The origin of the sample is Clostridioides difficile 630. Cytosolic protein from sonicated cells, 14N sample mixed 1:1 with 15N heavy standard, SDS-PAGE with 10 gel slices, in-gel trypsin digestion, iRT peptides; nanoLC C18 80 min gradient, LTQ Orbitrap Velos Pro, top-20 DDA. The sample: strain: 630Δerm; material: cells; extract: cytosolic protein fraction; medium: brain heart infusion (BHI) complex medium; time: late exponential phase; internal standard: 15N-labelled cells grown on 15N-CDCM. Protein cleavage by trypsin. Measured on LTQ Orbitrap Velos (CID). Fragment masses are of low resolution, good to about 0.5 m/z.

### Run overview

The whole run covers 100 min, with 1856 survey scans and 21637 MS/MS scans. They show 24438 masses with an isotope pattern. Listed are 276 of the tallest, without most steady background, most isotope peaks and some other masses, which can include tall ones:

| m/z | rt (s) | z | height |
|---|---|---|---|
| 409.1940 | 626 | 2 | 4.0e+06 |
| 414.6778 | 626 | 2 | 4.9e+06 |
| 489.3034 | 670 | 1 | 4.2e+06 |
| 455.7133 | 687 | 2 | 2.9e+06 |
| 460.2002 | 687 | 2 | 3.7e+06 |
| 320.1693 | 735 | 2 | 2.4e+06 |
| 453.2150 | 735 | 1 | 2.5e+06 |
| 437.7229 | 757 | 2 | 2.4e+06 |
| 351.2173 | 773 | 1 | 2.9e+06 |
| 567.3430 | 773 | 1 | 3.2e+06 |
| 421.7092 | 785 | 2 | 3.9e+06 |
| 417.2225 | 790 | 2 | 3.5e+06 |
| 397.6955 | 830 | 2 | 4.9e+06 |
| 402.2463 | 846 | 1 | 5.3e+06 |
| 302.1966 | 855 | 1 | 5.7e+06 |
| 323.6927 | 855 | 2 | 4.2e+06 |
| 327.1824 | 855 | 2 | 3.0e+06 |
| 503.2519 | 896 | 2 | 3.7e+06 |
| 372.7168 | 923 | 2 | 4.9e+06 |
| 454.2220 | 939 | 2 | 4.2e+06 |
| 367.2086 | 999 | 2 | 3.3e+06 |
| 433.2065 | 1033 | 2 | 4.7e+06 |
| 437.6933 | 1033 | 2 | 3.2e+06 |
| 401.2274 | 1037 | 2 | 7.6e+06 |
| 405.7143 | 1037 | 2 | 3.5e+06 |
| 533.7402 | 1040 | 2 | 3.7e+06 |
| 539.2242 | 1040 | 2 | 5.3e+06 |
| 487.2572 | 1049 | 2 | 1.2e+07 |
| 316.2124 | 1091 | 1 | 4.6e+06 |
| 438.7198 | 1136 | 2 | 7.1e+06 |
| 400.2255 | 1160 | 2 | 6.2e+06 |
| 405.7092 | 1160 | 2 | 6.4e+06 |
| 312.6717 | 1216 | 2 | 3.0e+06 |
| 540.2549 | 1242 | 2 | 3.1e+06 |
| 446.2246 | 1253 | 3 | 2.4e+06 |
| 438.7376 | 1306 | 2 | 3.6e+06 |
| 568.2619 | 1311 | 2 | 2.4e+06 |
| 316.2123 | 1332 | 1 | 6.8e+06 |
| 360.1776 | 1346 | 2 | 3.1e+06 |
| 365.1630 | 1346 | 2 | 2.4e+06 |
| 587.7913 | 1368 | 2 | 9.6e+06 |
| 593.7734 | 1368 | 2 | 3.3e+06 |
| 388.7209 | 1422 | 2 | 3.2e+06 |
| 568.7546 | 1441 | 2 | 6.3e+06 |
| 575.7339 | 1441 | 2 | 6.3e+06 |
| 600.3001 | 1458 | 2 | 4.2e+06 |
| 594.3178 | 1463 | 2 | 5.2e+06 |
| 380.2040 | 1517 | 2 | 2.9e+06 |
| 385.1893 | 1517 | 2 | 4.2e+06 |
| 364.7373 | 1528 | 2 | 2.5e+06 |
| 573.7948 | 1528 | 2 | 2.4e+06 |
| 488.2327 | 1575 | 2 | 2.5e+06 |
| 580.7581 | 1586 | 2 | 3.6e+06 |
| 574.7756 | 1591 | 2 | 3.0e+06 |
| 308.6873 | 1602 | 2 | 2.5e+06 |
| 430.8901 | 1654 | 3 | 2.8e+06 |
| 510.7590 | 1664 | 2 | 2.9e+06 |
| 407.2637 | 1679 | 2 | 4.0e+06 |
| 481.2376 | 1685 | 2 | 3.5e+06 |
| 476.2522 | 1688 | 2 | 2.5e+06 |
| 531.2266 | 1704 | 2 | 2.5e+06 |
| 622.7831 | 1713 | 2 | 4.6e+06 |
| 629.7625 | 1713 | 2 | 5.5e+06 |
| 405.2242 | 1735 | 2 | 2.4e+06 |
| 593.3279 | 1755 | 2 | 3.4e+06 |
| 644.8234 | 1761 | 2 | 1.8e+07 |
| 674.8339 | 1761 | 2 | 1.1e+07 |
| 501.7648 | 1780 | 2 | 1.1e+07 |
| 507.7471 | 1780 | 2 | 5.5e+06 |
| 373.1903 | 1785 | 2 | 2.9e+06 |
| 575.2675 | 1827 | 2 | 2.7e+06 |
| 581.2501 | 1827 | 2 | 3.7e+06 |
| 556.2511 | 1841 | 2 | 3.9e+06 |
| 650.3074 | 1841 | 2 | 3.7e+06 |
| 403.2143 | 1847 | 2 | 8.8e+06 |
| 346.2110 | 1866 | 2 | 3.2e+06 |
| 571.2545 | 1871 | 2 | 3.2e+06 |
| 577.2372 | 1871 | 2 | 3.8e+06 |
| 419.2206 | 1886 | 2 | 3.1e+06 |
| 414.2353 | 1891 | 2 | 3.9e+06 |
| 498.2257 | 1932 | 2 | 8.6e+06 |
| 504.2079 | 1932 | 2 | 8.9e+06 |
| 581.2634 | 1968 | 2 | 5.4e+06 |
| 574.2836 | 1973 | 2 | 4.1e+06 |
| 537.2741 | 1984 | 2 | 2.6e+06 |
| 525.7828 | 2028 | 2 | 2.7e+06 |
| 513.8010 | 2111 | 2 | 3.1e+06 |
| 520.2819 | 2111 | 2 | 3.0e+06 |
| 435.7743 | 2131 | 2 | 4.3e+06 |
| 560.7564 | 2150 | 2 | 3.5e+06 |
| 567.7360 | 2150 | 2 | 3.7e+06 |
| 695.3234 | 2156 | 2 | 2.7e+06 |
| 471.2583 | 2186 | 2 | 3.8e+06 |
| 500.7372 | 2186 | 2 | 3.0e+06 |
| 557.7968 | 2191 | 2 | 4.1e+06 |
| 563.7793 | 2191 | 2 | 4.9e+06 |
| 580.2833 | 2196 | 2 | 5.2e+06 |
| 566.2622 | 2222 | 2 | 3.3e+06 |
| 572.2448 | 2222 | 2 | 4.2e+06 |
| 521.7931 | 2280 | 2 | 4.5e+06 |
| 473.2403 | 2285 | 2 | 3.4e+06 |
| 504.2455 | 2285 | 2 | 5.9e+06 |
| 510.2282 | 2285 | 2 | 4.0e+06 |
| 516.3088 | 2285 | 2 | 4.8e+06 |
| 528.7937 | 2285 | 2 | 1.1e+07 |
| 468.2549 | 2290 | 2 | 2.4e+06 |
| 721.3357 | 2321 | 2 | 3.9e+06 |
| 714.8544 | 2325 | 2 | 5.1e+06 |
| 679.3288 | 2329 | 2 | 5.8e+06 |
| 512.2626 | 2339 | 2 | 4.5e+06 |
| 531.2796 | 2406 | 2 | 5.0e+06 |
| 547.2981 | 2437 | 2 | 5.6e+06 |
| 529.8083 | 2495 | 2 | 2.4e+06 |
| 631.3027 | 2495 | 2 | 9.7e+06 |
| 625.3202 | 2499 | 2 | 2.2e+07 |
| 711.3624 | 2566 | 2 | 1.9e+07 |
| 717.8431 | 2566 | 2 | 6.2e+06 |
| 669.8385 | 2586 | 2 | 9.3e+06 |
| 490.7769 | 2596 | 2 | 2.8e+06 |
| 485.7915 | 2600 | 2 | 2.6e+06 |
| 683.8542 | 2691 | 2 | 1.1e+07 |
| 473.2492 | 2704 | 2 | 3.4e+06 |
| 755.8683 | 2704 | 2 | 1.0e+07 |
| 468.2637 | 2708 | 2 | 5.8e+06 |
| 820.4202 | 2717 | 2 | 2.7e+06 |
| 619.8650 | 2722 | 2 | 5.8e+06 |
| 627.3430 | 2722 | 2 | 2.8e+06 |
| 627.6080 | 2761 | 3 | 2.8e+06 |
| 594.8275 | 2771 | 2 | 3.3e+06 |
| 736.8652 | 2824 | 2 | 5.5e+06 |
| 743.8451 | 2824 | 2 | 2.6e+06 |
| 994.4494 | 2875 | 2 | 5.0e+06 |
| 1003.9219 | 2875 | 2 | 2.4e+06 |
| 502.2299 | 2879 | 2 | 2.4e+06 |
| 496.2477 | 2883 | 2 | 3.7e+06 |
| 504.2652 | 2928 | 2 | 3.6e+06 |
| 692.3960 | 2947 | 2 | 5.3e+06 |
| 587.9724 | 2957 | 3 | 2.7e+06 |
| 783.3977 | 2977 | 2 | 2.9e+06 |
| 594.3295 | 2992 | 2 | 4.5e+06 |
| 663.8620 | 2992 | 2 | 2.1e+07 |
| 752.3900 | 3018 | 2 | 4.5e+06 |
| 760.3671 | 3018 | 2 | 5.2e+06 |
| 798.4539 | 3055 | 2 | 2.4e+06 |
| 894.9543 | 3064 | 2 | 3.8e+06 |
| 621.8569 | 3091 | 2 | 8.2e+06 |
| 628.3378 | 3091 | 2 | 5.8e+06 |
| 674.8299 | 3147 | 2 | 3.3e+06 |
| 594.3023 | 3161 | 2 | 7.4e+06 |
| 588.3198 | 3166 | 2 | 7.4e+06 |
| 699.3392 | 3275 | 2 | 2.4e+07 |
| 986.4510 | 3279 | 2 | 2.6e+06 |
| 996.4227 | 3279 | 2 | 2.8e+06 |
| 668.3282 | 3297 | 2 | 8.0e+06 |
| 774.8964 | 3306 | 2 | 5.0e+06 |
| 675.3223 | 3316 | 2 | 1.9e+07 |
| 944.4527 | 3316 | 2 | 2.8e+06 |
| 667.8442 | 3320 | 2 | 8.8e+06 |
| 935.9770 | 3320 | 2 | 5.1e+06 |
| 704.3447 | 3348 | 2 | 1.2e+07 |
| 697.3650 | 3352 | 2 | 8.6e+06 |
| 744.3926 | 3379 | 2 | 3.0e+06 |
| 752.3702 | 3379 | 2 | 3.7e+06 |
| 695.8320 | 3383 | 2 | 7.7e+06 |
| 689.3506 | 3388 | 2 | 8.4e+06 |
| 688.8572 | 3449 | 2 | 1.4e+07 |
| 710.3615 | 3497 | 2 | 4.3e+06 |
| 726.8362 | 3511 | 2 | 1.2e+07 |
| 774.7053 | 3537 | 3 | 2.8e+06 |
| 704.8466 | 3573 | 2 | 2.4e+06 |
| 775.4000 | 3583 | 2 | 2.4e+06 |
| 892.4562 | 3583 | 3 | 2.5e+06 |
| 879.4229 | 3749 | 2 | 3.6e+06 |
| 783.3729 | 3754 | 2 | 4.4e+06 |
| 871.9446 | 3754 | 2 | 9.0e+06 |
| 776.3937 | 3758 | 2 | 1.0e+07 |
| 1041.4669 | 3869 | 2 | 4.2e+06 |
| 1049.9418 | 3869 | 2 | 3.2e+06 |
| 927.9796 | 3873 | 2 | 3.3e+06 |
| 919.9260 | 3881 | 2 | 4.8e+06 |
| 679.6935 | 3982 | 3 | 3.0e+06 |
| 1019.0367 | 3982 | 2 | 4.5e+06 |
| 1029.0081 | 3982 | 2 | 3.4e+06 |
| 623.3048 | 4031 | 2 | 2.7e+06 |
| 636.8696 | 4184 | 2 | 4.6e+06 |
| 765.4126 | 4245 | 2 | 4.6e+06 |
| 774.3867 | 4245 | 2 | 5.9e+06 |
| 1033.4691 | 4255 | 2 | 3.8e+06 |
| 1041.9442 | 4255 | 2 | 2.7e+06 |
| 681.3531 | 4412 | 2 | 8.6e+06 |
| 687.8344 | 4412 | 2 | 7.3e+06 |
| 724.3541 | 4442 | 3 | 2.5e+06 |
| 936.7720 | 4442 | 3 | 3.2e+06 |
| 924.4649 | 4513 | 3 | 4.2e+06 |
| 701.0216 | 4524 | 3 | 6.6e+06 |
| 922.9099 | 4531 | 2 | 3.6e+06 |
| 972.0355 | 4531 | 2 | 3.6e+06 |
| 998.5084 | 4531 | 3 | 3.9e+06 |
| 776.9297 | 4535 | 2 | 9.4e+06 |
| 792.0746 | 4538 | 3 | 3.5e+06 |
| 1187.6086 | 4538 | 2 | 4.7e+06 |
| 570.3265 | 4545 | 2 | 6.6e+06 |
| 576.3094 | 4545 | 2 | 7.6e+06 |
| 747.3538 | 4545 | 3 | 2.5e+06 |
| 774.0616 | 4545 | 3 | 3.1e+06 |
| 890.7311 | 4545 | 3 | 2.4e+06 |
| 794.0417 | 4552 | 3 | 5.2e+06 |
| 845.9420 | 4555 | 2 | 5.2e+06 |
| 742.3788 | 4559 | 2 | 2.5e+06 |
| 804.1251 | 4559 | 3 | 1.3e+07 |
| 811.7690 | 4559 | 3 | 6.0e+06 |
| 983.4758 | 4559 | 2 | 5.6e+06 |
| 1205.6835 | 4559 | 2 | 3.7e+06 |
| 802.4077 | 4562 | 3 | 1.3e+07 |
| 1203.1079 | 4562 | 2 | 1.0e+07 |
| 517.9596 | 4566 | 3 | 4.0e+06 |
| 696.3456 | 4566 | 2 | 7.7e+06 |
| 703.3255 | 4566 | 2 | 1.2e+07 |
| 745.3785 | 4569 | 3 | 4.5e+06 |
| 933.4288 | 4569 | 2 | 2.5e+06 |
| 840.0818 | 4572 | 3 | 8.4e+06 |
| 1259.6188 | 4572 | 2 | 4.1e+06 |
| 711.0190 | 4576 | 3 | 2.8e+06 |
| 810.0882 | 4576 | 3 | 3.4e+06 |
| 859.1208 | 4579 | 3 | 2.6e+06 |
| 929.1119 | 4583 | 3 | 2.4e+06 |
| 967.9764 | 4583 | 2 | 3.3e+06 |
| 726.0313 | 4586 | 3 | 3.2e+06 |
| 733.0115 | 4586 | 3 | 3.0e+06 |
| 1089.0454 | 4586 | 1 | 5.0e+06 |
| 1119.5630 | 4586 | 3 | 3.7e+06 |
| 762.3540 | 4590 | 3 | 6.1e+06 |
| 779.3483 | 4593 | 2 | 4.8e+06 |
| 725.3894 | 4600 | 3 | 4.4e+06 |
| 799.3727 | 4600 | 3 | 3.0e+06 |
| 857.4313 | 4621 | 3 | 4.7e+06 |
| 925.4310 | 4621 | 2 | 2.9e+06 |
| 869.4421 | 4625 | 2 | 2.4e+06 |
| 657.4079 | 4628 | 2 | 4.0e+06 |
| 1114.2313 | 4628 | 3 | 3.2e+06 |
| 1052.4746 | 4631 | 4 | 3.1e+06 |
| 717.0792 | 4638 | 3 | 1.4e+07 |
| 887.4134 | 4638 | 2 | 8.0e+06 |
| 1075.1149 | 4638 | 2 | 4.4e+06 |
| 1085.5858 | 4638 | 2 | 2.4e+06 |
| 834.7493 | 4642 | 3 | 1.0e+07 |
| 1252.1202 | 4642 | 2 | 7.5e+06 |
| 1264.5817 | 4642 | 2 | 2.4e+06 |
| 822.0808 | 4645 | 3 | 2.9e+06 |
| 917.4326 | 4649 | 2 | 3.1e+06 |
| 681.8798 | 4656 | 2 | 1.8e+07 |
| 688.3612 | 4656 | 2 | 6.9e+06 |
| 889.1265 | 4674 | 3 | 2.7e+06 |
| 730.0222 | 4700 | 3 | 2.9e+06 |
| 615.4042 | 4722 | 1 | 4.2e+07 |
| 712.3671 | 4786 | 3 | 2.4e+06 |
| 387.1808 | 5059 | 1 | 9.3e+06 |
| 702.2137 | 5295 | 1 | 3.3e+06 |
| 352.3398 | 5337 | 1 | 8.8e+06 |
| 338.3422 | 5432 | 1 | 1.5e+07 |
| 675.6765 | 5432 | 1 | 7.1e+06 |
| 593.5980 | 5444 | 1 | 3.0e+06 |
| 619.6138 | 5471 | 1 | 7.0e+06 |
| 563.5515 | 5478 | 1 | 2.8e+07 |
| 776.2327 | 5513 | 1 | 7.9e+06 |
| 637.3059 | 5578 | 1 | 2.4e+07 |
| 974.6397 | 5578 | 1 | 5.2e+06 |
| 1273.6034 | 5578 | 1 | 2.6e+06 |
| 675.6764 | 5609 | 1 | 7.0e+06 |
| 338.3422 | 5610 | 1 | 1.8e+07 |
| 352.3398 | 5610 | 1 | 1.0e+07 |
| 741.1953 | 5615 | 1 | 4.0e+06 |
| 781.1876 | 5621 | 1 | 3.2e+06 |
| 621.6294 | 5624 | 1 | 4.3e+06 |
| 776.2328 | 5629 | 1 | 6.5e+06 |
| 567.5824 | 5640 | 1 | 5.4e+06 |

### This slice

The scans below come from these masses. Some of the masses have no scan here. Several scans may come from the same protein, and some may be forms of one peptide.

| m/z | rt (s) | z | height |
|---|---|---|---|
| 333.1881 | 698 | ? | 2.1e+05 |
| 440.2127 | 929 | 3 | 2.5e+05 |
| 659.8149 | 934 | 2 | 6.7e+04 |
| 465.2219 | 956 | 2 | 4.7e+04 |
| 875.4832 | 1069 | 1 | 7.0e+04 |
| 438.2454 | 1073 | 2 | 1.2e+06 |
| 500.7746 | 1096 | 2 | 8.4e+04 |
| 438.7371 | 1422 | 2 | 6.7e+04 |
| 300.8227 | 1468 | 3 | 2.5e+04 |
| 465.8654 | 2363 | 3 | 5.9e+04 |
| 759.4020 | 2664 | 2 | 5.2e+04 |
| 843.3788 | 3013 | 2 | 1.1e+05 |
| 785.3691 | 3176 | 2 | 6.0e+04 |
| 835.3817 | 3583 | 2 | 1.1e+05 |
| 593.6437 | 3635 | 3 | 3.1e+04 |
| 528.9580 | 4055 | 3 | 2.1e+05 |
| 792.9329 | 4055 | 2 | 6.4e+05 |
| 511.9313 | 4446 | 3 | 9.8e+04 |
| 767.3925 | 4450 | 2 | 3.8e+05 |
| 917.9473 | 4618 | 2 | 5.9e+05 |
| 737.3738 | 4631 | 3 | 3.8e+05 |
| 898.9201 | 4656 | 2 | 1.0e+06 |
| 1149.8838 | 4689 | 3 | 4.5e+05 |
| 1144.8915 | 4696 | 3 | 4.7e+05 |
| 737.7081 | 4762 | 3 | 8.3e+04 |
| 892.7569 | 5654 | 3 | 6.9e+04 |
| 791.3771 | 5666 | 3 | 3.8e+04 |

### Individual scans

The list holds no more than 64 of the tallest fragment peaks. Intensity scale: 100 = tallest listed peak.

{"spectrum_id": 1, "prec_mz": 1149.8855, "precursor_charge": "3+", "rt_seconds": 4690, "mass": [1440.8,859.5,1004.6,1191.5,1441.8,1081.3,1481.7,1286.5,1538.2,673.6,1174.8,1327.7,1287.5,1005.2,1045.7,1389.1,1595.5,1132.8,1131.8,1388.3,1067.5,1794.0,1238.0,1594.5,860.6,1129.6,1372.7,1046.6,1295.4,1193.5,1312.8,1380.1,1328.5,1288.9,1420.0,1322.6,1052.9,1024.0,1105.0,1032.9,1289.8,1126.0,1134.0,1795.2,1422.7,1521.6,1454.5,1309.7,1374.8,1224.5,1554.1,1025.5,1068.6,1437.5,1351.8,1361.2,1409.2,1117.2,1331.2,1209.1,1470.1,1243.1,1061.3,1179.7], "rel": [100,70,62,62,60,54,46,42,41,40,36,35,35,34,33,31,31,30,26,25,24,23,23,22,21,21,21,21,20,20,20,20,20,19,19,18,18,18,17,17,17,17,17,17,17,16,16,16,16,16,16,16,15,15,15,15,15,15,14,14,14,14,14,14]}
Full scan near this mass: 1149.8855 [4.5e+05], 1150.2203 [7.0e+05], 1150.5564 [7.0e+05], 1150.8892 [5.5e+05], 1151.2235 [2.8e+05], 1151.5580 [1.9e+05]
Peaks accounted for: 673.6 = y5, 859.5 = y6, 860.6 = y6+i, 1004.6 = y16(2+), 1045.7 = y8, 1046.6 = y8+i, 1061.3 = y17(2+), 1067.5 = b9, 1068.6 = b9+i, 1081.3 = b18(2+), 1174.8 = y9, 1191.5 = y19(2+), 1295.4 = b22(2+), 1309.7 = b11-18, 1327.7 = b11, 1328.5 = b11+i, 1388.3 = b23(2+), 1420.0 = y23(2+), 1422.7 = b12-18, 1440.8 = b12, 1441.8 = b12+i, 1538.2 = b25(2+), 1594.5 = b26(2+), 1794.0 = y14, 1795.2 = y14+i
Sequence: M(+15.99)AYEVDLDNPYITLDNNYIESVWWILNK
Certainty: 0.90
Runners-up: none
From: Isoleucine--tRNA ligase (ileS, Q182V2)

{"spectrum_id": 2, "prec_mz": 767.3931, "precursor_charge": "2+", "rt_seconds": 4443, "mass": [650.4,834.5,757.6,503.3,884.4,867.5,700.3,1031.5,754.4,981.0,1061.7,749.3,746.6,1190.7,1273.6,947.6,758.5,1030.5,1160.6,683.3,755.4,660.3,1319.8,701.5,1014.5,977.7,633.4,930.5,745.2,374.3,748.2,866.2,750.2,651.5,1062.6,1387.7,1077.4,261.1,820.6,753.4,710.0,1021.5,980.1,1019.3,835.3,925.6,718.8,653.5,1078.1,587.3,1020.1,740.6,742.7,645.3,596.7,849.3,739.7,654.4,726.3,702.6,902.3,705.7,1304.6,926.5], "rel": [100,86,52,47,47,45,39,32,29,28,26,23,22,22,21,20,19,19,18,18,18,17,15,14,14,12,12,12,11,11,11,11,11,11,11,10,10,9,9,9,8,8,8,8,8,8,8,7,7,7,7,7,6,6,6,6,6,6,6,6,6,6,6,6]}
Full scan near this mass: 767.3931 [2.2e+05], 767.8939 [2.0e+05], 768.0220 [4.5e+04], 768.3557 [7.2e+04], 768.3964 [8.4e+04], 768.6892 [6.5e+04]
Peaks accounted for: 261.1 = y2, 374.3 = y3, 503.3 = y4, 587.3 = b5, 633.4 = y5-17, 650.4 = y5, 651.5 = y5+i, 660.3 = y11(2+), 683.3 = b6-17, 700.3 = b6, 701.5 = b6+i, 710.0 = y12(2+), 753.4 = b7-18, 754.4 = b7-17, 755.4 = b7-17+i, 834.5 = y7, 867.5 = b8-17, 884.4 = b8, 930.5 = y8-17, 947.6 = y8, 1014.5 = b9-17, 1031.5 = b9, 1061.7 = y9, 1062.6 = y9+i, 1160.6 = b10, 1190.7 = y10, 1273.6 = b11, 1319.8 = y11, 1387.7 = b12
Sequence: DVEENLAIFELNK
Certainty: 0.99
Runners-up: none
From: Isoleucine--tRNA ligase (ileS, Q182V2)

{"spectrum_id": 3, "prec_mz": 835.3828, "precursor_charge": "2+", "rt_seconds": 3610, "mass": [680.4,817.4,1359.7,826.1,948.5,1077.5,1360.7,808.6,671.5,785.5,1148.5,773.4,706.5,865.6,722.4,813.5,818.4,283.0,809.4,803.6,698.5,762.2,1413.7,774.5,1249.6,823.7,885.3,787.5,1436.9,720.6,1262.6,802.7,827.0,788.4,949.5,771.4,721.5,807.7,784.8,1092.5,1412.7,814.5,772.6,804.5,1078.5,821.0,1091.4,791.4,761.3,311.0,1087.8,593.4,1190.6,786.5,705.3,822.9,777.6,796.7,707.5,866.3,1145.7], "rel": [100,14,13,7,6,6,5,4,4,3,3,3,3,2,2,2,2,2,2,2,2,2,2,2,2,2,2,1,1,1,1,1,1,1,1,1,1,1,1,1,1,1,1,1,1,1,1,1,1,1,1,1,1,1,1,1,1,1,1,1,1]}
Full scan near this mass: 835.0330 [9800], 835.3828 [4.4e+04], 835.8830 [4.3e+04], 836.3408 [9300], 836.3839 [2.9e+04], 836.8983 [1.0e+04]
Peaks accounted for: 671.5 = y12-18(2+), 680.4 = y12(2+), 722.4 = b6, 785.5 = y7, 786.5 = y7+i, 948.5 = y8, 949.5 = y8+i, 1077.5 = y9, 1078.5 = y9+i, 1148.5 = y10, 1359.7 = y12, 1360.7 = y12+i
Sequence: FYPNAEYSSMFVSK
Certainty: 0.99
Runners-up: none
From: Cell surface protein cwp19 (cwp19, Q183K2)

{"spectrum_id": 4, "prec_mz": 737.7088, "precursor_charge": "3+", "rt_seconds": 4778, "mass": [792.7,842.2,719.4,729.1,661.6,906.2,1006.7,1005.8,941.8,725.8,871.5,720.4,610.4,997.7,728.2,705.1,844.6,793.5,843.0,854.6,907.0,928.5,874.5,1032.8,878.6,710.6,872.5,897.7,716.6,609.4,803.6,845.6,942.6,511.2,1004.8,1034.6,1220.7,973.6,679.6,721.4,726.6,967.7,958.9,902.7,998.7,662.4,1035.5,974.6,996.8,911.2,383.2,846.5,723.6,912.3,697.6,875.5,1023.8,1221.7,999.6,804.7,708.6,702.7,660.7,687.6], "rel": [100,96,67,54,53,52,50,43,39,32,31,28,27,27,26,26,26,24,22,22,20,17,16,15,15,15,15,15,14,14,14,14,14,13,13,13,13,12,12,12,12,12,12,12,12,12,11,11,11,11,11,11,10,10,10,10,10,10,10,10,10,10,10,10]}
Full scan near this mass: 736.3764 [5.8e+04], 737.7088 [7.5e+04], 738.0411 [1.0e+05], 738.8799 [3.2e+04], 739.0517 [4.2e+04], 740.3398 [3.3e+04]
Peaks accounted for: 383.2 = b4-17, 511.2 = b5-17, 661.6 = y10(2+), 729.1 = y6, 792.7 = y12(2+), 842.2 = y13(2+), 844.6 = y7, 845.6 = y7+i, 871.5 = b8-18, 872.5 = b8-18+i, 906.2 = y14(2+), 941.8 = y15(2+), 1005.8 = y16(2+), 1032.8 = b17(2+) or y17-18(2+)
Sequence: QAEAQVFDYWKDINILEK as its M+1 isotope
Certainty: 0.90
Runners-up: QAEAQVFDYWKDIN(+0.98)ILEK (0.05)
From: Isoleucine--tRNA ligase (ileS, Q182V2)

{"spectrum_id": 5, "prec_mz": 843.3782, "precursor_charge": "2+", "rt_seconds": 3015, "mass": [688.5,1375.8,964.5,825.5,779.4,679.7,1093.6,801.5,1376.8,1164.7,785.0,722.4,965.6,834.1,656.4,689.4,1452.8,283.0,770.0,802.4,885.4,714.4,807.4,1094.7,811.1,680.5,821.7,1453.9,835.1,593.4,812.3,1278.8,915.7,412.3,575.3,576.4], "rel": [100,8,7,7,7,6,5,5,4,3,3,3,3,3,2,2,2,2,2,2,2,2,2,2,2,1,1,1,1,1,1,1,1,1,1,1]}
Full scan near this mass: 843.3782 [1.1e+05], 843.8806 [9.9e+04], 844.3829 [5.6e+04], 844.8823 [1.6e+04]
Compared with scan 3, this peptide measures about 15.99 Da heavier. Shared peaks include that scan's b6. Shifted by that mass: scan 3's y7 to 801.5, y8 to 964.5, y9 to 1093.6, y10 to 1164.7, y12 to 1375.8.
Peaks accounted for: 575.3 = b5-18, 688.5 = y12(2+), 714.4 = y6, 722.4 = b6, 770.0 = y13(2+), 801.5 = y7, 802.4 = y7+i, 885.4 = b7, 964.5 = y8, 965.6 = y8+i, 1093.6 = y9, 1094.7 = y9+i, 1164.7 = y10, 1375.8 = y12, 1376.8 = y12+i, 1452.8 = b12, 1453.9 = b12+i
Sequence: FYPNAEYSSM(+15.99)FVSK
Certainty: 0.99
Runners-up: none
From: Cell surface protein cwp19 (cwp19, Q183K2)

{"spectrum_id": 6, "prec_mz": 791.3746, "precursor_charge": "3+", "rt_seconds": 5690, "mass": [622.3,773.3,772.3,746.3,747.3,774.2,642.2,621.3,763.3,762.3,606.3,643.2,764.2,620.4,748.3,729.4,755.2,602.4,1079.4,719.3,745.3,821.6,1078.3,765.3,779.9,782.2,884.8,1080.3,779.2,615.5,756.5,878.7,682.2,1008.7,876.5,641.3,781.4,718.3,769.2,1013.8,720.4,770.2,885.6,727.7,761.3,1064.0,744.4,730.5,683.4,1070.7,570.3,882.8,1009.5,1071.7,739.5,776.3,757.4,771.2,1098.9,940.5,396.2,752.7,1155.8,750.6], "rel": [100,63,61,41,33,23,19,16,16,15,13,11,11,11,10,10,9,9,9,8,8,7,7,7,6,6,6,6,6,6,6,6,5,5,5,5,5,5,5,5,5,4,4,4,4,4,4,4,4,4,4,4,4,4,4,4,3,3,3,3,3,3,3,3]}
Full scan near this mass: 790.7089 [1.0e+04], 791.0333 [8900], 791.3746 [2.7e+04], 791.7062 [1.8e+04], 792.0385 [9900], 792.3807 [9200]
Peaks accounted for: 602.4 = y6, 615.5 = b6, 729.4 = b7, 730.5 = b7+i, 739.5 = b13(2+), 773.3 = y13(2+), 821.6 = y14(2+)
Sequence: SRGNTVNPM(+15.99)ELFDQYGADALR as its M+2 isotope
Certainty: 0.55
Runners-up: SRGNTVN(+0.98)PM(+15.99)ELFDQYGADALR as its M+1 isotope (0.30); SRGN(+0.98)TVNPM(+15.99)ELFDQYGADALR as its M+1 isotope (0.05)
From: Isoleucine--tRNA ligase (ileS, Q182V2)

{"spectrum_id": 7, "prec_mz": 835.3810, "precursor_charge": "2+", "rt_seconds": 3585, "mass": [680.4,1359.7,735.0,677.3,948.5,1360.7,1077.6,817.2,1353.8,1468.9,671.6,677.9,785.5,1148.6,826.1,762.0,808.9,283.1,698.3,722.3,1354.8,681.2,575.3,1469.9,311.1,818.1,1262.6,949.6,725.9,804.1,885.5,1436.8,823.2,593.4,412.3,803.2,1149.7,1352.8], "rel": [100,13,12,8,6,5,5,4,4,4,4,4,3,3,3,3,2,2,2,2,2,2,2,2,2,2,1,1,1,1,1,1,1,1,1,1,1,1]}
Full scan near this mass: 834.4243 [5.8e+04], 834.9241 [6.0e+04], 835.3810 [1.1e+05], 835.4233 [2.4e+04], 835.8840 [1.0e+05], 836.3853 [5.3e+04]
The same precursor as scan 3 and at about the same time. The peaks in common include that scan's b6, y7, y8, y9, y10 and y12.
Peaks accounted for: 283.1 = a2, 311.1 = b2, 575.3 = b5-18, 680.4 = y12(2+) or y6-18, 698.3 = y6, 722.3 = b6, 762.0 = y13(2+), 785.5 = y7, 948.5 = y8, 949.6 = y8+i, 1077.6 = y9, 1148.6 = y10, 1149.7 = y10+i, 1359.7 = y12, 1360.7 = y12+i
Sequence: FYPNAEYSSMFVSK
Certainty: 0.99
Runners-up: none
From: Cell surface protein cwp19 (cwp19, Q183K2)

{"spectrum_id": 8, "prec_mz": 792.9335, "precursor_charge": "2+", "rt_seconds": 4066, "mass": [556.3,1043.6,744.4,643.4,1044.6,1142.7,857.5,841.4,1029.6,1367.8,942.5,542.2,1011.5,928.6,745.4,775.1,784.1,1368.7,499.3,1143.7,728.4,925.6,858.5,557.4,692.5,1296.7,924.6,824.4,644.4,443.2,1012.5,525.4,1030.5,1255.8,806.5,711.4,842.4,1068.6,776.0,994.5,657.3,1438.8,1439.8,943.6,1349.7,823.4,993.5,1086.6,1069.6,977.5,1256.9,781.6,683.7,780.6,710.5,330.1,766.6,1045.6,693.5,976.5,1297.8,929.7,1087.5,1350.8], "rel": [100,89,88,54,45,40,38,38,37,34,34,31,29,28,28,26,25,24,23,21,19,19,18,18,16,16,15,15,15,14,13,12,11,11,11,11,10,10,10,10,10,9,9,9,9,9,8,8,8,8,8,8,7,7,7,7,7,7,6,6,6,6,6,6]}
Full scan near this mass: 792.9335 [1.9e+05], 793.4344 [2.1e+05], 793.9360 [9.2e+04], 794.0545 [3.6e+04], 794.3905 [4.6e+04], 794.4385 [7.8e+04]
Peaks accounted for: 330.1 = b3, 443.2 = b4, 499.3 = y5, 525.4 = b5-17, 542.2 = b5, 556.3 = y6, 557.4 = y6+i, 643.4 = y7, 644.4 = y7+i, 657.3 = b6, 692.5 = y14(2+), 710.5 = b7-18, 711.4 = b7-17, 728.4 = b7, 744.4 = y8, 745.4 = y8+i, 784.1 = p-18(2+), 823.4 = b8-18, 824.4 = b8-17, 841.4 = b8, 842.4 = b8+i, 857.5 = y9, 858.5 = y9+i, 924.6 = b9-18, 925.6 = b9-17, 928.6 = y10, 929.7 = y10+i, 942.5 = b9, 943.6 = b9+i, 1011.5 = b10-18, 1029.6 = b10, 1030.5 = b10+i, 1043.6 = y11, 1044.6 = y11+i, 1068.6 = b11-18, 1086.6 = b11, 1087.5 = b11+i, 1142.7 = y12, 1143.7 = y12+i, 1255.8 = y13, 1256.9 = y13+i, 1296.7 = b13, 1297.8 = b13+i, 1349.7 = b14-18, 1367.8 = b14, 1368.7 = b14+i, 1438.8 = b15, 1439.8 = b15+i
Sequence: SNQLVDALTSGPLAAK
Certainty: 0.99
Runners-up: none
From: Cell surface protein cwp19 (cwp19, Q183K2)

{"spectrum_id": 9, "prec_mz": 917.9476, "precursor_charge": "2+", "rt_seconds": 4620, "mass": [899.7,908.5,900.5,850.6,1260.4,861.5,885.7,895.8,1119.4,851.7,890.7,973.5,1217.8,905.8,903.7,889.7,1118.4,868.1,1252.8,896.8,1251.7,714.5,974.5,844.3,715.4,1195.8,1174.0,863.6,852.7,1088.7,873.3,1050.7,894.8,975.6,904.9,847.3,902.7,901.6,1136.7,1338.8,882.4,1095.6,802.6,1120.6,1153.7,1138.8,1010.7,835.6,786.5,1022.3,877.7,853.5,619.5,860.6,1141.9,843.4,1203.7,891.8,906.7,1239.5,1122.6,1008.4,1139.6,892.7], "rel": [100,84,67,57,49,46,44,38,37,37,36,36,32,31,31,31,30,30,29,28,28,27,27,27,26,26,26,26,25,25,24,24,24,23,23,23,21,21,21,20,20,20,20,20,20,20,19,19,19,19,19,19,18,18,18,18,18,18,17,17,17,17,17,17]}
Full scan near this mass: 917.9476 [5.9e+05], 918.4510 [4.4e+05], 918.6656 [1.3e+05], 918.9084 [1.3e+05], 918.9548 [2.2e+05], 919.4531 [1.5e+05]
Peaks accounted for: 861.5 = y7, 908.5 = p-18(2+), 1088.7 = y9, 1203.7 = b10, 1217.8 = y10
Sequence: FGNWLENLNDWAISR
Certainty: 0.90
Runners-up: none
From: Isoleucine--tRNA ligase (ileS, Q182V2)

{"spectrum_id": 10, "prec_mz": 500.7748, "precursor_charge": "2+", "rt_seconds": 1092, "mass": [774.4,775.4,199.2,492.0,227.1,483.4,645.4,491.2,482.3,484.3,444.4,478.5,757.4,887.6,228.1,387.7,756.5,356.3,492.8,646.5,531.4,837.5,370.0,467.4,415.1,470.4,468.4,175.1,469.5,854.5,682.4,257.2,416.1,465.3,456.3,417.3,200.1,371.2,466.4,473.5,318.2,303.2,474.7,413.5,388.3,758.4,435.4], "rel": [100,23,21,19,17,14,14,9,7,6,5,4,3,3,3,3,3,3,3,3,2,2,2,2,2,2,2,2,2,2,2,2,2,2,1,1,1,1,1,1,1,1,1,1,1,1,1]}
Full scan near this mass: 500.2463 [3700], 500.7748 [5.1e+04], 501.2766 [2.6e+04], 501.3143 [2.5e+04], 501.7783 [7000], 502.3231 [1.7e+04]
Peaks accounted for: 199.2 = a2, 227.1 = b2, 356.3 = b3, 387.7 = y7(2+), 444.4 = y8(2+), 492.0 = p-18(2+), 531.4 = y5, 645.4 = y6, 646.5 = y6+i, 756.5 = y7-18, 757.4 = y7-17, 758.4 = y7-17+i, 774.4 = y7, 775.4 = y7+i, 837.5 = b8-17, 887.6 = y8
Sequence: LIENNNGVK
Certainty: 0.99
Runners-up: none
From: Isoleucine--tRNA ligase (ileS, Q182V2)

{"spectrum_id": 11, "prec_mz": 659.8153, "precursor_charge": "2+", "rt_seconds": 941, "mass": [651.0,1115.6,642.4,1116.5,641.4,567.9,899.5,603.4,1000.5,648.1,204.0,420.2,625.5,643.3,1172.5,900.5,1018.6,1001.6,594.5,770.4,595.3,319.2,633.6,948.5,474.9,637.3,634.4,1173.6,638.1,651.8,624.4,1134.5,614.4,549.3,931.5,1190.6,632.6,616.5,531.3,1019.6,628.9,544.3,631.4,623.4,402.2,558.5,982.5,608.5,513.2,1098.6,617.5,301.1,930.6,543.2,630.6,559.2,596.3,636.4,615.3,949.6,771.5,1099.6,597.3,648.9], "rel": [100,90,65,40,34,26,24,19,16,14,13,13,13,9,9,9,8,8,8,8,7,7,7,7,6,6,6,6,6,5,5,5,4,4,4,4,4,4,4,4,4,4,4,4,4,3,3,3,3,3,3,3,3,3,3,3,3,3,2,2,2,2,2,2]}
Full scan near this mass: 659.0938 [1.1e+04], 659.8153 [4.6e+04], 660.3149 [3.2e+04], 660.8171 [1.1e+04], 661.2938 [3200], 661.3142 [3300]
Peaks accounted for: 204.0 = y2, 301.1 = y3-18, 319.2 = y3, 402.2 = y4-18, 420.2 = y4, 474.9 = y8(2+), 531.3 = y5-18, 549.3 = y5, 567.9 = y10(2+), 603.4 = y11(2+), 623.4 = b6-18, 624.4 = b6-17, 641.4 = b6, 651.0 = p-18(2+), 770.4 = b7, 771.5 = b7+i, 899.5 = b8, 900.5 = b8+i, 931.5 = y8-17, 948.5 = y8, 949.6 = y8+i, 982.5 = b9-18, 1000.5 = b9, 1001.6 = b9+i, 1098.6 = b10-17, 1099.6 = b10-17+i, 1115.6 = b10, 1116.5 = b10+i, 1134.5 = y10, 1172.5 = b11, 1173.6 = b11+i
Sequence: IAGENREETN(+0.98)GK
Certainty: 0.99
Runners-up: none
From: Cell surface protein cwp19 (cwp19, Q183K2)

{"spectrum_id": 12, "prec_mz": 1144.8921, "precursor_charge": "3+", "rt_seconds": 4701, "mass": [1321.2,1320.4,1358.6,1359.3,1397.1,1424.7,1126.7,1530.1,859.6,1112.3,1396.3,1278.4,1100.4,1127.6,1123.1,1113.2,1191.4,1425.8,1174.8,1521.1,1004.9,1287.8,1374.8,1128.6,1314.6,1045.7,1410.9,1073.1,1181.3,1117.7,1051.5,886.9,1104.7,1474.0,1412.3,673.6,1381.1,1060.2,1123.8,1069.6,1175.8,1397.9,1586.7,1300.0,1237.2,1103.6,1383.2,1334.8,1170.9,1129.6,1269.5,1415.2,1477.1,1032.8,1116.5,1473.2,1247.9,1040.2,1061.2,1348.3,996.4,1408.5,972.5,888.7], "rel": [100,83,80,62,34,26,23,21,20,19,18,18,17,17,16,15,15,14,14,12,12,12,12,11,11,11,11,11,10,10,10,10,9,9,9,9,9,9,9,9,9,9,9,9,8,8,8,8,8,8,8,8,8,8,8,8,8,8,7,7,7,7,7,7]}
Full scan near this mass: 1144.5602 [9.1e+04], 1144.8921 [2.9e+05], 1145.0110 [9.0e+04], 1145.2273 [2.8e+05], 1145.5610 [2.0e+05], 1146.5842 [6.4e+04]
Peaks accounted for: 673.6 = y5, 859.6 = y6, 888.7 = y14-18(2+), 1004.9 = y16(2+), 1045.7 = y8, 1051.5 = b9, 1073.1 = b18(2+), 1174.8 = y9, 1175.8 = y9+i, 1191.4 = y19(2+), 1287.8 = y10, 1424.7 = b12, 1425.8 = b12+i, 1473.2 = b24(2+), 1530.1 = b25(2+), 1586.7 = b26(2+)
Sequence: MAYEVDLDNPYITLDNNYIESVWWILNK as its M+1 isotope
Certainty: 0.90
Runners-up: none
From: Isoleucine--tRNA ligase (ileS, Q182V2)

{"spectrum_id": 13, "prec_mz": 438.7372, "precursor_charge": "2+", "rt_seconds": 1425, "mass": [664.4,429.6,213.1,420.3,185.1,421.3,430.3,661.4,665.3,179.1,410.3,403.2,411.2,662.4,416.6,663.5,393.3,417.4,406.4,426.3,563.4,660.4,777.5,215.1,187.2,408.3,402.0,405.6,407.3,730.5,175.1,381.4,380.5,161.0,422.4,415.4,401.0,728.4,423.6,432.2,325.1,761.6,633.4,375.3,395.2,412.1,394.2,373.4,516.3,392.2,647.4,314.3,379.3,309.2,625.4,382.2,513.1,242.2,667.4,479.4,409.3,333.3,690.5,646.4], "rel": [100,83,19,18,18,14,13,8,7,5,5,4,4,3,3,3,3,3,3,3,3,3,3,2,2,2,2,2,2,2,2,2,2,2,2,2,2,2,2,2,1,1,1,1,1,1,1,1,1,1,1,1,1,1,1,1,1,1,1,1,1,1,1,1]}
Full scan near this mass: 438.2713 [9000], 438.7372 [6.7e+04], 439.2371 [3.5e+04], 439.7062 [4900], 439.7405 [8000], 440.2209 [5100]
Peaks accounted for: 185.1 = a2, 213.1 = b2, 429.6 = p-18(2+), 563.4 = y5, 664.4 = y6, 665.3 = y6+i, 777.5 = y7
Sequence: VITN(+0.98)DVSK
Certainty: 0.95
Runners-up: none
From: Cell surface protein cwp19 (cwp19, Q183K2)

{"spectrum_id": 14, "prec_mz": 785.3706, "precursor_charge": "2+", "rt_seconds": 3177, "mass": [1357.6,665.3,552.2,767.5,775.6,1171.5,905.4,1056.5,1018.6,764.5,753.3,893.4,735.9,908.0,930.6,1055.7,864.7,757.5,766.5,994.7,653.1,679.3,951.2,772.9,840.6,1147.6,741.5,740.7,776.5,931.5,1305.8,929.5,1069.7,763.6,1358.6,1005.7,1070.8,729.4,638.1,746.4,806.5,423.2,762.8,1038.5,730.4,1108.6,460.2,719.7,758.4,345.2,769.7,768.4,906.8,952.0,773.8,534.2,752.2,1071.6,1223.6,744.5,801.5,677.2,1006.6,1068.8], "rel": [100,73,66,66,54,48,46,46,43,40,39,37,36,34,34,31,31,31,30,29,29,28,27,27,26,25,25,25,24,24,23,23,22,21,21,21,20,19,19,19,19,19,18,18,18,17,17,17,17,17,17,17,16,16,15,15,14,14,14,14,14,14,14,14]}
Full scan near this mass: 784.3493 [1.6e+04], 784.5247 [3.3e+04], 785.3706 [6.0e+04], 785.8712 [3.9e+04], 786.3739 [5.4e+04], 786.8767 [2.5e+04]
Peaks accounted for: 423.2 = y3, 534.2 = y4-18, 552.2 = y4, 665.3 = y5, 677.2 = b6, 679.3 = y11(2+), 735.9 = y12(2+), 746.4 = y6-18, 764.5 = y6, 806.5 = b7, 893.4 = y7, 905.4 = b8, 1018.6 = b9, 1038.5 = y8-18, 1056.5 = y8, 1147.6 = b10, 1171.5 = y9, 1357.6 = y11, 1358.6 = y11+i
Sequence: VLGEDYEVLEEM(+15.99)K
Certainty: 0.99
Runners-up: none
From: Isoleucine--tRNA ligase (ileS, Q182V2)

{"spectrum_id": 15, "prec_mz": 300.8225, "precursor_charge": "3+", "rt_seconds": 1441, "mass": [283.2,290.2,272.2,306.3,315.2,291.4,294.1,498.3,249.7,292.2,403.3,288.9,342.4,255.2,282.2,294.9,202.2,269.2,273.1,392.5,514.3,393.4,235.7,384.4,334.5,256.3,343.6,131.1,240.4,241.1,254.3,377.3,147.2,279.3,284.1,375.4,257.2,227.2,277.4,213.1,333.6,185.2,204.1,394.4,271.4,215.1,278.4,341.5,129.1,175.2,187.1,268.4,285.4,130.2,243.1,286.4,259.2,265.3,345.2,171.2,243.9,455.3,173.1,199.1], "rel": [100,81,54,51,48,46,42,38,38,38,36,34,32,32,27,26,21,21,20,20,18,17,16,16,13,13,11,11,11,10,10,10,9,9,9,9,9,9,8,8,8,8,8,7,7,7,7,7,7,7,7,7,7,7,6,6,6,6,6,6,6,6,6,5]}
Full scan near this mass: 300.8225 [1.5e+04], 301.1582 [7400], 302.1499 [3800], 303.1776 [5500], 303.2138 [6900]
Peaks accounted for: 175.2 = y1, 249.7 = b4(2+), 272.2 = b2, 290.2 = y2, 306.3 = b5(2+), 315.2 = y5(2+), 403.3 = y3, 498.3 = b4
Sequence: DRPELDR
Certainty: 0.99
Runners-up: none
From: Isoleucine--tRNA ligase (ileS, Q182V2)

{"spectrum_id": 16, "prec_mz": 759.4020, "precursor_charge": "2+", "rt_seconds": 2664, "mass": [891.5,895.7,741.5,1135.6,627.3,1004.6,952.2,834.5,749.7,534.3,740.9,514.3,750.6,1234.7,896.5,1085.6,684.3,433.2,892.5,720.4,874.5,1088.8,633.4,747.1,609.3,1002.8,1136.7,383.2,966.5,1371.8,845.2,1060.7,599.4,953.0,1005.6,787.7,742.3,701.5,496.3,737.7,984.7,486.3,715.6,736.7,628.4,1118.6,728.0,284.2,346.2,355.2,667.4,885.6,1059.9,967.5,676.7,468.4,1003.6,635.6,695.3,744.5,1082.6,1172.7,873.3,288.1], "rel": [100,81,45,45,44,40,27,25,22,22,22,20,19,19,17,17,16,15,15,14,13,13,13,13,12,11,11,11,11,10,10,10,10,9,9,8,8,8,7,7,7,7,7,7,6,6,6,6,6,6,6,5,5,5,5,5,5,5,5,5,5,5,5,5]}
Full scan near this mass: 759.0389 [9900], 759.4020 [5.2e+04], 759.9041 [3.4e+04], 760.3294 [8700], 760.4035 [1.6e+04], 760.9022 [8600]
Peaks accounted for: 284.2 = b3, 346.2 = y3, 355.2 = a4, 383.2 = b4, 433.2 = y4, 486.3 = a5, 496.3 = b5-18, 514.3 = b5, 534.3 = y5, 599.4 = a6, 609.3 = b6-18, 627.3 = b6, 628.4 = b6+i, 633.4 = y6, 684.3 = b7, 720.4 = y7, 834.5 = y8, 874.5 = y9-17, 885.6 = b9, 891.5 = y9, 892.5 = y9+i, 966.5 = b10-18, 984.7 = b10, 1004.6 = y10, 1005.6 = y10+i, 1085.6 = b11, 1118.6 = y11-17, 1135.6 = y11, 1136.7 = y11+i, 1172.7 = b12, 1234.7 = y12, 1371.8 = b14
Sequence: SPVVMLGNSVTSAQK
Certainty: 0.99
Runners-up: none
From: Cell surface protein cwp19 (cwp19, Q183K2)

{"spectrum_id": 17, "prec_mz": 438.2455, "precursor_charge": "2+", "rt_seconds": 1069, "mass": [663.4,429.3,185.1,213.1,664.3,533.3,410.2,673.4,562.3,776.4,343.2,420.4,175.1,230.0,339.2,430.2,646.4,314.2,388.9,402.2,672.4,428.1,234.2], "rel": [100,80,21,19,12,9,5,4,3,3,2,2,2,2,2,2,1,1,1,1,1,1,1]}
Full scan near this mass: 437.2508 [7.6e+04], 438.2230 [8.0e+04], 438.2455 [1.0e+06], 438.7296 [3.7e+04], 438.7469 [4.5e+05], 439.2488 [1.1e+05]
Peaks accounted for: 185.1 = a2, 213.1 = b2, 234.2 = y2, 314.2 = b3, 410.2 = b4-18, 429.3 = p-18(2+), 562.3 = y5, 663.4 = y6, 664.3 = y6+i, 776.4 = y7
Sequence: VITNDVSK
Certainty: 0.99
Runners-up: none
From: Cell surface protein cwp19 (cwp19, Q183K2)

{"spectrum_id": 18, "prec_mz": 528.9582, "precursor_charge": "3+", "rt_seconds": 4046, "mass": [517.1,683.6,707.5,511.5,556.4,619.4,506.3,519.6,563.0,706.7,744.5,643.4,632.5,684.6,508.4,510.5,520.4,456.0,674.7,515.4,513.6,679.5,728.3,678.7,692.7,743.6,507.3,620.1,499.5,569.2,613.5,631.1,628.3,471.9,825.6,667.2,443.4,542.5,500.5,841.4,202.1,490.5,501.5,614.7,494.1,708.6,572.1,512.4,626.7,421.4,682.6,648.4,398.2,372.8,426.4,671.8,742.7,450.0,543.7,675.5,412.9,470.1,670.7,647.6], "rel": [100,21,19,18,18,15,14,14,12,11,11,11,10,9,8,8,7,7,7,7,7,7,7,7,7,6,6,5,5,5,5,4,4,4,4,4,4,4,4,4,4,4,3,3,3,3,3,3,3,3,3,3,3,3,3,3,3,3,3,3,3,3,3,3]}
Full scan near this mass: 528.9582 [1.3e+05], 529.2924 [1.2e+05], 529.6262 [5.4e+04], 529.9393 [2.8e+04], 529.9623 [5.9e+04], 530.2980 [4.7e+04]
The same neutral mass as scan 8, in a different charge state and at about the same time. Recurring here: scan 8's b4, b5, b7, b8, y5, y6, y7 and y8.
Peaks accounted for: 202.1 = b2, 443.4 = b4, 499.5 = y5, 506.3 = b10-18(2+), 542.5 = b5, 556.4 = y6, 563.0 = y12-18(2+), 619.4 = y13-18(2+), 643.4 = y7, 683.6 = y14-18(2+), 728.3 = b7, 744.5 = y8, 841.4 = b8
Sequence: SNQLVDALTSGPLAAK
Certainty: 0.99
Runners-up: none
From: Cell surface protein cwp19 (cwp19, Q183K2)

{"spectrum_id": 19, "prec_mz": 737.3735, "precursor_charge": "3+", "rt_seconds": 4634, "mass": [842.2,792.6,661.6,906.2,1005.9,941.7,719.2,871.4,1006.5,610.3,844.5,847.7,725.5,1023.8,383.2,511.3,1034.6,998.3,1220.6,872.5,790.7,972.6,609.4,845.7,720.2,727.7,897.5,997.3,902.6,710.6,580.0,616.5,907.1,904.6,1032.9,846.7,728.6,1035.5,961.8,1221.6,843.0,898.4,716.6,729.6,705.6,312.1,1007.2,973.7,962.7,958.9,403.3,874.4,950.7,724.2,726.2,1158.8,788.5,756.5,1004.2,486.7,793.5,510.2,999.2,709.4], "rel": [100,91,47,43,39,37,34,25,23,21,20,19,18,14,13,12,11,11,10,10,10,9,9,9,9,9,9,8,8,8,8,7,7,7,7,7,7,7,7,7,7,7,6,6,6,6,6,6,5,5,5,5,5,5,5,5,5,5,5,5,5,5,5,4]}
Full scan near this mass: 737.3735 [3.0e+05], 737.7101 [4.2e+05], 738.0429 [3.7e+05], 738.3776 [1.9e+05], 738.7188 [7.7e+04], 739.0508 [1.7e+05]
Peaks accounted for: 312.1 = b3-17, 383.2 = b4-17, 486.7 = y8(2+), 510.2 = b5-18, 511.3 = b5-17, 580.0 = y9(2+), 609.4 = b6-18, 610.3 = b6-17, 616.5 = y5, 661.6 = y10(2+), 719.2 = y11(2+), 792.6 = y12(2+), 842.2 = y13(2+), 844.5 = y7, 845.7 = y7+i, 871.4 = b8-18, 872.5 = b8-18+i, 902.6 = b15-18(2+), 906.2 = y14(2+), 941.7 = y15(2+), 972.6 = y8, 973.7 = y8+i, 997.3 = y16-18(2+), 1005.9 = y16(2+), 1158.8 = y9, 1220.6 = b10-18
Sequence: QAEAQVFDYWKDINILEK
Certainty: 0.99
Runners-up: none
From: Isoleucine--tRNA ligase (ileS, Q182V2)

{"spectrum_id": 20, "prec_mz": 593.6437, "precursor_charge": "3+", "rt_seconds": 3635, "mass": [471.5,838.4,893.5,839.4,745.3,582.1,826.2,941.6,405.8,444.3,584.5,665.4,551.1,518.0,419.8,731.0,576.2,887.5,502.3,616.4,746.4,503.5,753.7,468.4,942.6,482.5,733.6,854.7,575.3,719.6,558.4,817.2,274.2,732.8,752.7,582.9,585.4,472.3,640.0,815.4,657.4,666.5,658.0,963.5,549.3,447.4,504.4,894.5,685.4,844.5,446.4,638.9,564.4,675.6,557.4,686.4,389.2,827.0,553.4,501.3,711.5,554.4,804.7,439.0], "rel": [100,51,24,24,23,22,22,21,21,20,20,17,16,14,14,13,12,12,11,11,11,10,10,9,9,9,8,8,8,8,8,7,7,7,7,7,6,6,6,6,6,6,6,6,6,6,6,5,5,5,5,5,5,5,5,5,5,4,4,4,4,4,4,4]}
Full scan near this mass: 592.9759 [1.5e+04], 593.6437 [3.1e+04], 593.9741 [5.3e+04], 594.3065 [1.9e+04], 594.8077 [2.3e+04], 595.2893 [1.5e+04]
Peaks accounted for: 419.8 = b8(2+), 468.4 = b9(2+), 471.5 = y8(2+), 518.0 = b10(2+), 551.1 = y14(3+), 616.4 = y5, 638.9 = b12(2+), 675.6 = y12(2+), 745.3 = y6, 746.4 = y6+i, 826.2 = y14(2+), 838.4 = b8, 839.4 = b8+i, 844.5 = y7, 854.7 = y15(2+), 941.6 = y8, 942.6 = y8+i
Sequence: AGWDTHGLPVEIQVEK
Certainty: 0.90
Runners-up: none
From: Isoleucine--tRNA ligase (ileS, Q182V2)

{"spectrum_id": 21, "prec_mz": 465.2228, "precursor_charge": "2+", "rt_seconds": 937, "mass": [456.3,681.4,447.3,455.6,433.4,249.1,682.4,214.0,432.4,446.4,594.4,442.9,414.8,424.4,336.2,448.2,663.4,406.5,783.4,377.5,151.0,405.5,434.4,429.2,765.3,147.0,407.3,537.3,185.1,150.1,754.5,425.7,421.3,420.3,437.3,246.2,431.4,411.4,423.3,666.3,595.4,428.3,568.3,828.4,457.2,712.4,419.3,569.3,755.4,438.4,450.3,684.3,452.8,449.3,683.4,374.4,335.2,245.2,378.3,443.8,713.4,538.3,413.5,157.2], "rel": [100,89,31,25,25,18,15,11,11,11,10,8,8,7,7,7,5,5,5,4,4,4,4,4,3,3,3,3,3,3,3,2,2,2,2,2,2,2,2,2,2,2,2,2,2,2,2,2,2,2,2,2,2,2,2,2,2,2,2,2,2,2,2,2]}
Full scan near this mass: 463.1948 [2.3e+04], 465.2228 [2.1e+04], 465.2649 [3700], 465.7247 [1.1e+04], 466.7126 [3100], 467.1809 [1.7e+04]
Peaks accounted for: 147.0 = y1, 246.2 = y2, 249.1 = b2, 336.2 = b3, 414.8 = y7(2+), 456.3 = p-18(2+), 537.3 = y4, 594.4 = y5, 595.4 = y5+i, 663.4 = y6-18, 666.3 = b6-18, 681.4 = y6, 682.4 = y6+i, 684.3 = b6, 765.3 = b7-18, 783.4 = b7, 828.4 = y7
Sequence: TM(+15.99)SGYQVK
Certainty: 0.99
Runners-up: none
From: Isoleucine--tRNA ligase (ileS, Q182V2)

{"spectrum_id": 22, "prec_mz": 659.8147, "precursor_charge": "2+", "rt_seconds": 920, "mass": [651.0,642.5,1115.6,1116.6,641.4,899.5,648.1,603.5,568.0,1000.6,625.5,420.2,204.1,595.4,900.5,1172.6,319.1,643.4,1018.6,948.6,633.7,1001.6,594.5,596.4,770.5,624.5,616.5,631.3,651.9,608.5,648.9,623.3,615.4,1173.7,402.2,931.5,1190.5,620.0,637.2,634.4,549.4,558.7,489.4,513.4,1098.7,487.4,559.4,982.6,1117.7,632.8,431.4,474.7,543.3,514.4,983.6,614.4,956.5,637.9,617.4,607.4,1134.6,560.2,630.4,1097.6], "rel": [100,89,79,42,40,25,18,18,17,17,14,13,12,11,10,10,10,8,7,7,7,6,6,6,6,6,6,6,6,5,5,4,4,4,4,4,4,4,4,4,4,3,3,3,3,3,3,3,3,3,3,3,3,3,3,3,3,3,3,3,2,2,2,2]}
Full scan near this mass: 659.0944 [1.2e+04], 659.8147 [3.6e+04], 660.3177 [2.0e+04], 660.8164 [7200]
The same precursor as scan 11 and at about the same time. The peaks in common include scan 11's y2, y3, y4, y5, y8, y10, y10(2+) and y11(2+).
Peaks accounted for: 204.1 = y2, 319.1 = y3, 402.2 = y4-18, 420.2 = y4, 549.4 = y5, 568.0 = y10(2+), 603.5 = y11(2+), 623.3 = b6-18, 624.5 = b6-17, 641.4 = b6, 651.0 = p-18(2+), 770.5 = b7, 899.5 = b8, 900.5 = b8+i, 931.5 = y8-17, 948.6 = y8, 982.6 = b9-18, 1000.6 = b9, 1001.6 = b9+i, 1097.6 = b10-18, 1115.6 = b10, 1116.6 = b10+i, 1134.6 = y10, 1172.6 = b11, 1173.7 = b11+i
Sequence: IAGENREETN(+0.98)GK
Certainty: 0.99
Runners-up: none
From: Cell surface protein cwp19 (cwp19, Q183K2)

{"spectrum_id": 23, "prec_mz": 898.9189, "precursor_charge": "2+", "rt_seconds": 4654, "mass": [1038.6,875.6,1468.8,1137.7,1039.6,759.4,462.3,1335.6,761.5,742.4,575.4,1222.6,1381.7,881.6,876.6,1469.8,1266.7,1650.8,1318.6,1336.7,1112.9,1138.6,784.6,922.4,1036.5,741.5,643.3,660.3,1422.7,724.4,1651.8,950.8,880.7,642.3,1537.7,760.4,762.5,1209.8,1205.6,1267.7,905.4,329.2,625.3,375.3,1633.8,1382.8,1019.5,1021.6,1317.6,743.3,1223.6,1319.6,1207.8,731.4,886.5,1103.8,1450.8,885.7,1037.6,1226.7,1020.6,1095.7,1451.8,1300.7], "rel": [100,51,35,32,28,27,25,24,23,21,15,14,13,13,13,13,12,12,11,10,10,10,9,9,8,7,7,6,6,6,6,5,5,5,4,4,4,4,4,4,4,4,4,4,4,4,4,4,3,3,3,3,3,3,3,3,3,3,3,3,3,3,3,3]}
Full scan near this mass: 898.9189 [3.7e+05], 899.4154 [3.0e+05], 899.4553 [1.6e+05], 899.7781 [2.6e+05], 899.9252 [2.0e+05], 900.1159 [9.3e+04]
Peaks accounted for: 329.2 = b3, 375.3 = y3, 462.3 = y4, 575.4 = y5, 642.3 = b6-18, 643.3 = b6-17, 660.3 = b6, 731.4 = a7, 741.5 = b7-18, 742.4 = b7-17, 743.3 = b7-17+i, 759.4 = b7, 760.4 = b7+i, 761.5 = y6, 762.5 = y6+i, 784.6 = y13(2+), 875.6 = y7, 876.6 = y7+i, 905.4 = b8-17, 922.4 = b8, 1019.5 = b9-17, 1021.6 = y8-17, 1036.5 = b9, 1037.6 = b9+i, 1038.6 = y8, 1039.6 = y8+i, 1137.7 = y9, 1138.6 = y9+i, 1205.6 = b10-17, 1222.6 = b10, 1223.6 = b10+i, 1266.7 = y10, 1267.7 = y10+i, 1317.6 = b11-18, 1318.6 = b11-17, 1319.6 = b11-17+i, 1335.6 = b11, 1336.7 = b11+i, 1381.7 = y11, 1382.8 = y11+i, 1422.7 = b12, 1450.8 = y12-18, 1468.8 = y12, 1469.8 = y12+i, 1537.7 = b13, 1633.8 = b14-17, 1650.8 = b14, 1651.8 = b14+i
Sequence: DNVSDEVYNWISDLK
Certainty: 0.99
Runners-up: none
From: Cell surface protein cwp19 (cwp19, Q183K2)

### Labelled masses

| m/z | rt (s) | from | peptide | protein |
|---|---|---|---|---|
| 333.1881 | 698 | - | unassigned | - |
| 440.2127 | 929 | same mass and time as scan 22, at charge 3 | IAGENREETN(+0.98)GK | cwp19 |
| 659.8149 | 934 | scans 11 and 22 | IAGENREETN(+0.98)GK | cwp19 |
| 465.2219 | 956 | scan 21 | TM(+15.99)SGYQVK | ileS |
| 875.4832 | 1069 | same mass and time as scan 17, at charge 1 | VITNDVSK | cwp19 |
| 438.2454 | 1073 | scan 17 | VITNDVSK | cwp19 |
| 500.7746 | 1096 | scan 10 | LIENNNGVK | ileS |
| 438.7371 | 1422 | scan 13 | VITN(+0.98)DVSK | cwp19 |
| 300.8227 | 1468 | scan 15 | DRPELDR | ileS |
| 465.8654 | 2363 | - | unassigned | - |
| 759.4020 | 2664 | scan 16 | SPVVMLGNSVTSAQK | cwp19 |
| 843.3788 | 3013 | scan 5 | FYPNAEYSSM(+15.99)FVSK | cwp19 |
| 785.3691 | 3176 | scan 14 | VLGEDYEVLEEM(+15.99)K | ileS |
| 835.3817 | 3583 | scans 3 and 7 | FYPNAEYSSMFVSK | cwp19 |
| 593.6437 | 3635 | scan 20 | AGWDTHGLPVEIQVEK | ileS |
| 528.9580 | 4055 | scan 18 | SNQLVDALTSGPLAAK | cwp19 |
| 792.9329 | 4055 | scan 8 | SNQLVDALTSGPLAAK | cwp19 |
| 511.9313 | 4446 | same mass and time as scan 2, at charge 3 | DVEENLAIFELNK | ileS |
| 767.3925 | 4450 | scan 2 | DVEENLAIFELNK | ileS |
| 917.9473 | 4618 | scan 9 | FGNWLENLNDWAISR | ileS |
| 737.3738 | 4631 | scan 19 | QAEAQVFDYWKDINILEK | ileS |
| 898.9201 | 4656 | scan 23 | DNVSDEVYNWISDLK | cwp19 |
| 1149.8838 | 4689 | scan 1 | M(+15.99)AYEVDLDNPYITLDNNYIESVWWILNK | ileS |
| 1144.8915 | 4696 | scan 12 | MAYEVDLDNPYITLDNNYIESVWWILNK as its M+1 isotope | ileS |
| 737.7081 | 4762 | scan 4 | QAEAQVFDYWKDINILEK as its M+1 isotope | ileS |
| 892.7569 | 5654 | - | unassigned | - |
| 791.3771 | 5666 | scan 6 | SRGNTVNPM(+15.99)ELFDQYGADALR as its M+2 isotope (uncertain) | ileS |

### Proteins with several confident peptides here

- Scans 1, 2, 4, 6, 9, 10, 12, 14, 15, 19, 20 and 21: 10 peptides of Isoleucine--tRNA ligase (ileS, Q182V2). These scans cover residues 14-31, 74-81, 84-99, 139-166, 264-276, 415-423, 434-448, 596-616, 674-680 and 692-704 of its 1035 residues.
- Scans 3, 5, 7, 8, 11, 13, 16, 17, 18, 22 and 23: 6 peptides of Cell surface protein cwp19 (cwp19, Q183K2). These scans cover residues 562-576, 600-607, 610-621, 626-655 and 658-672 of its 703 residues.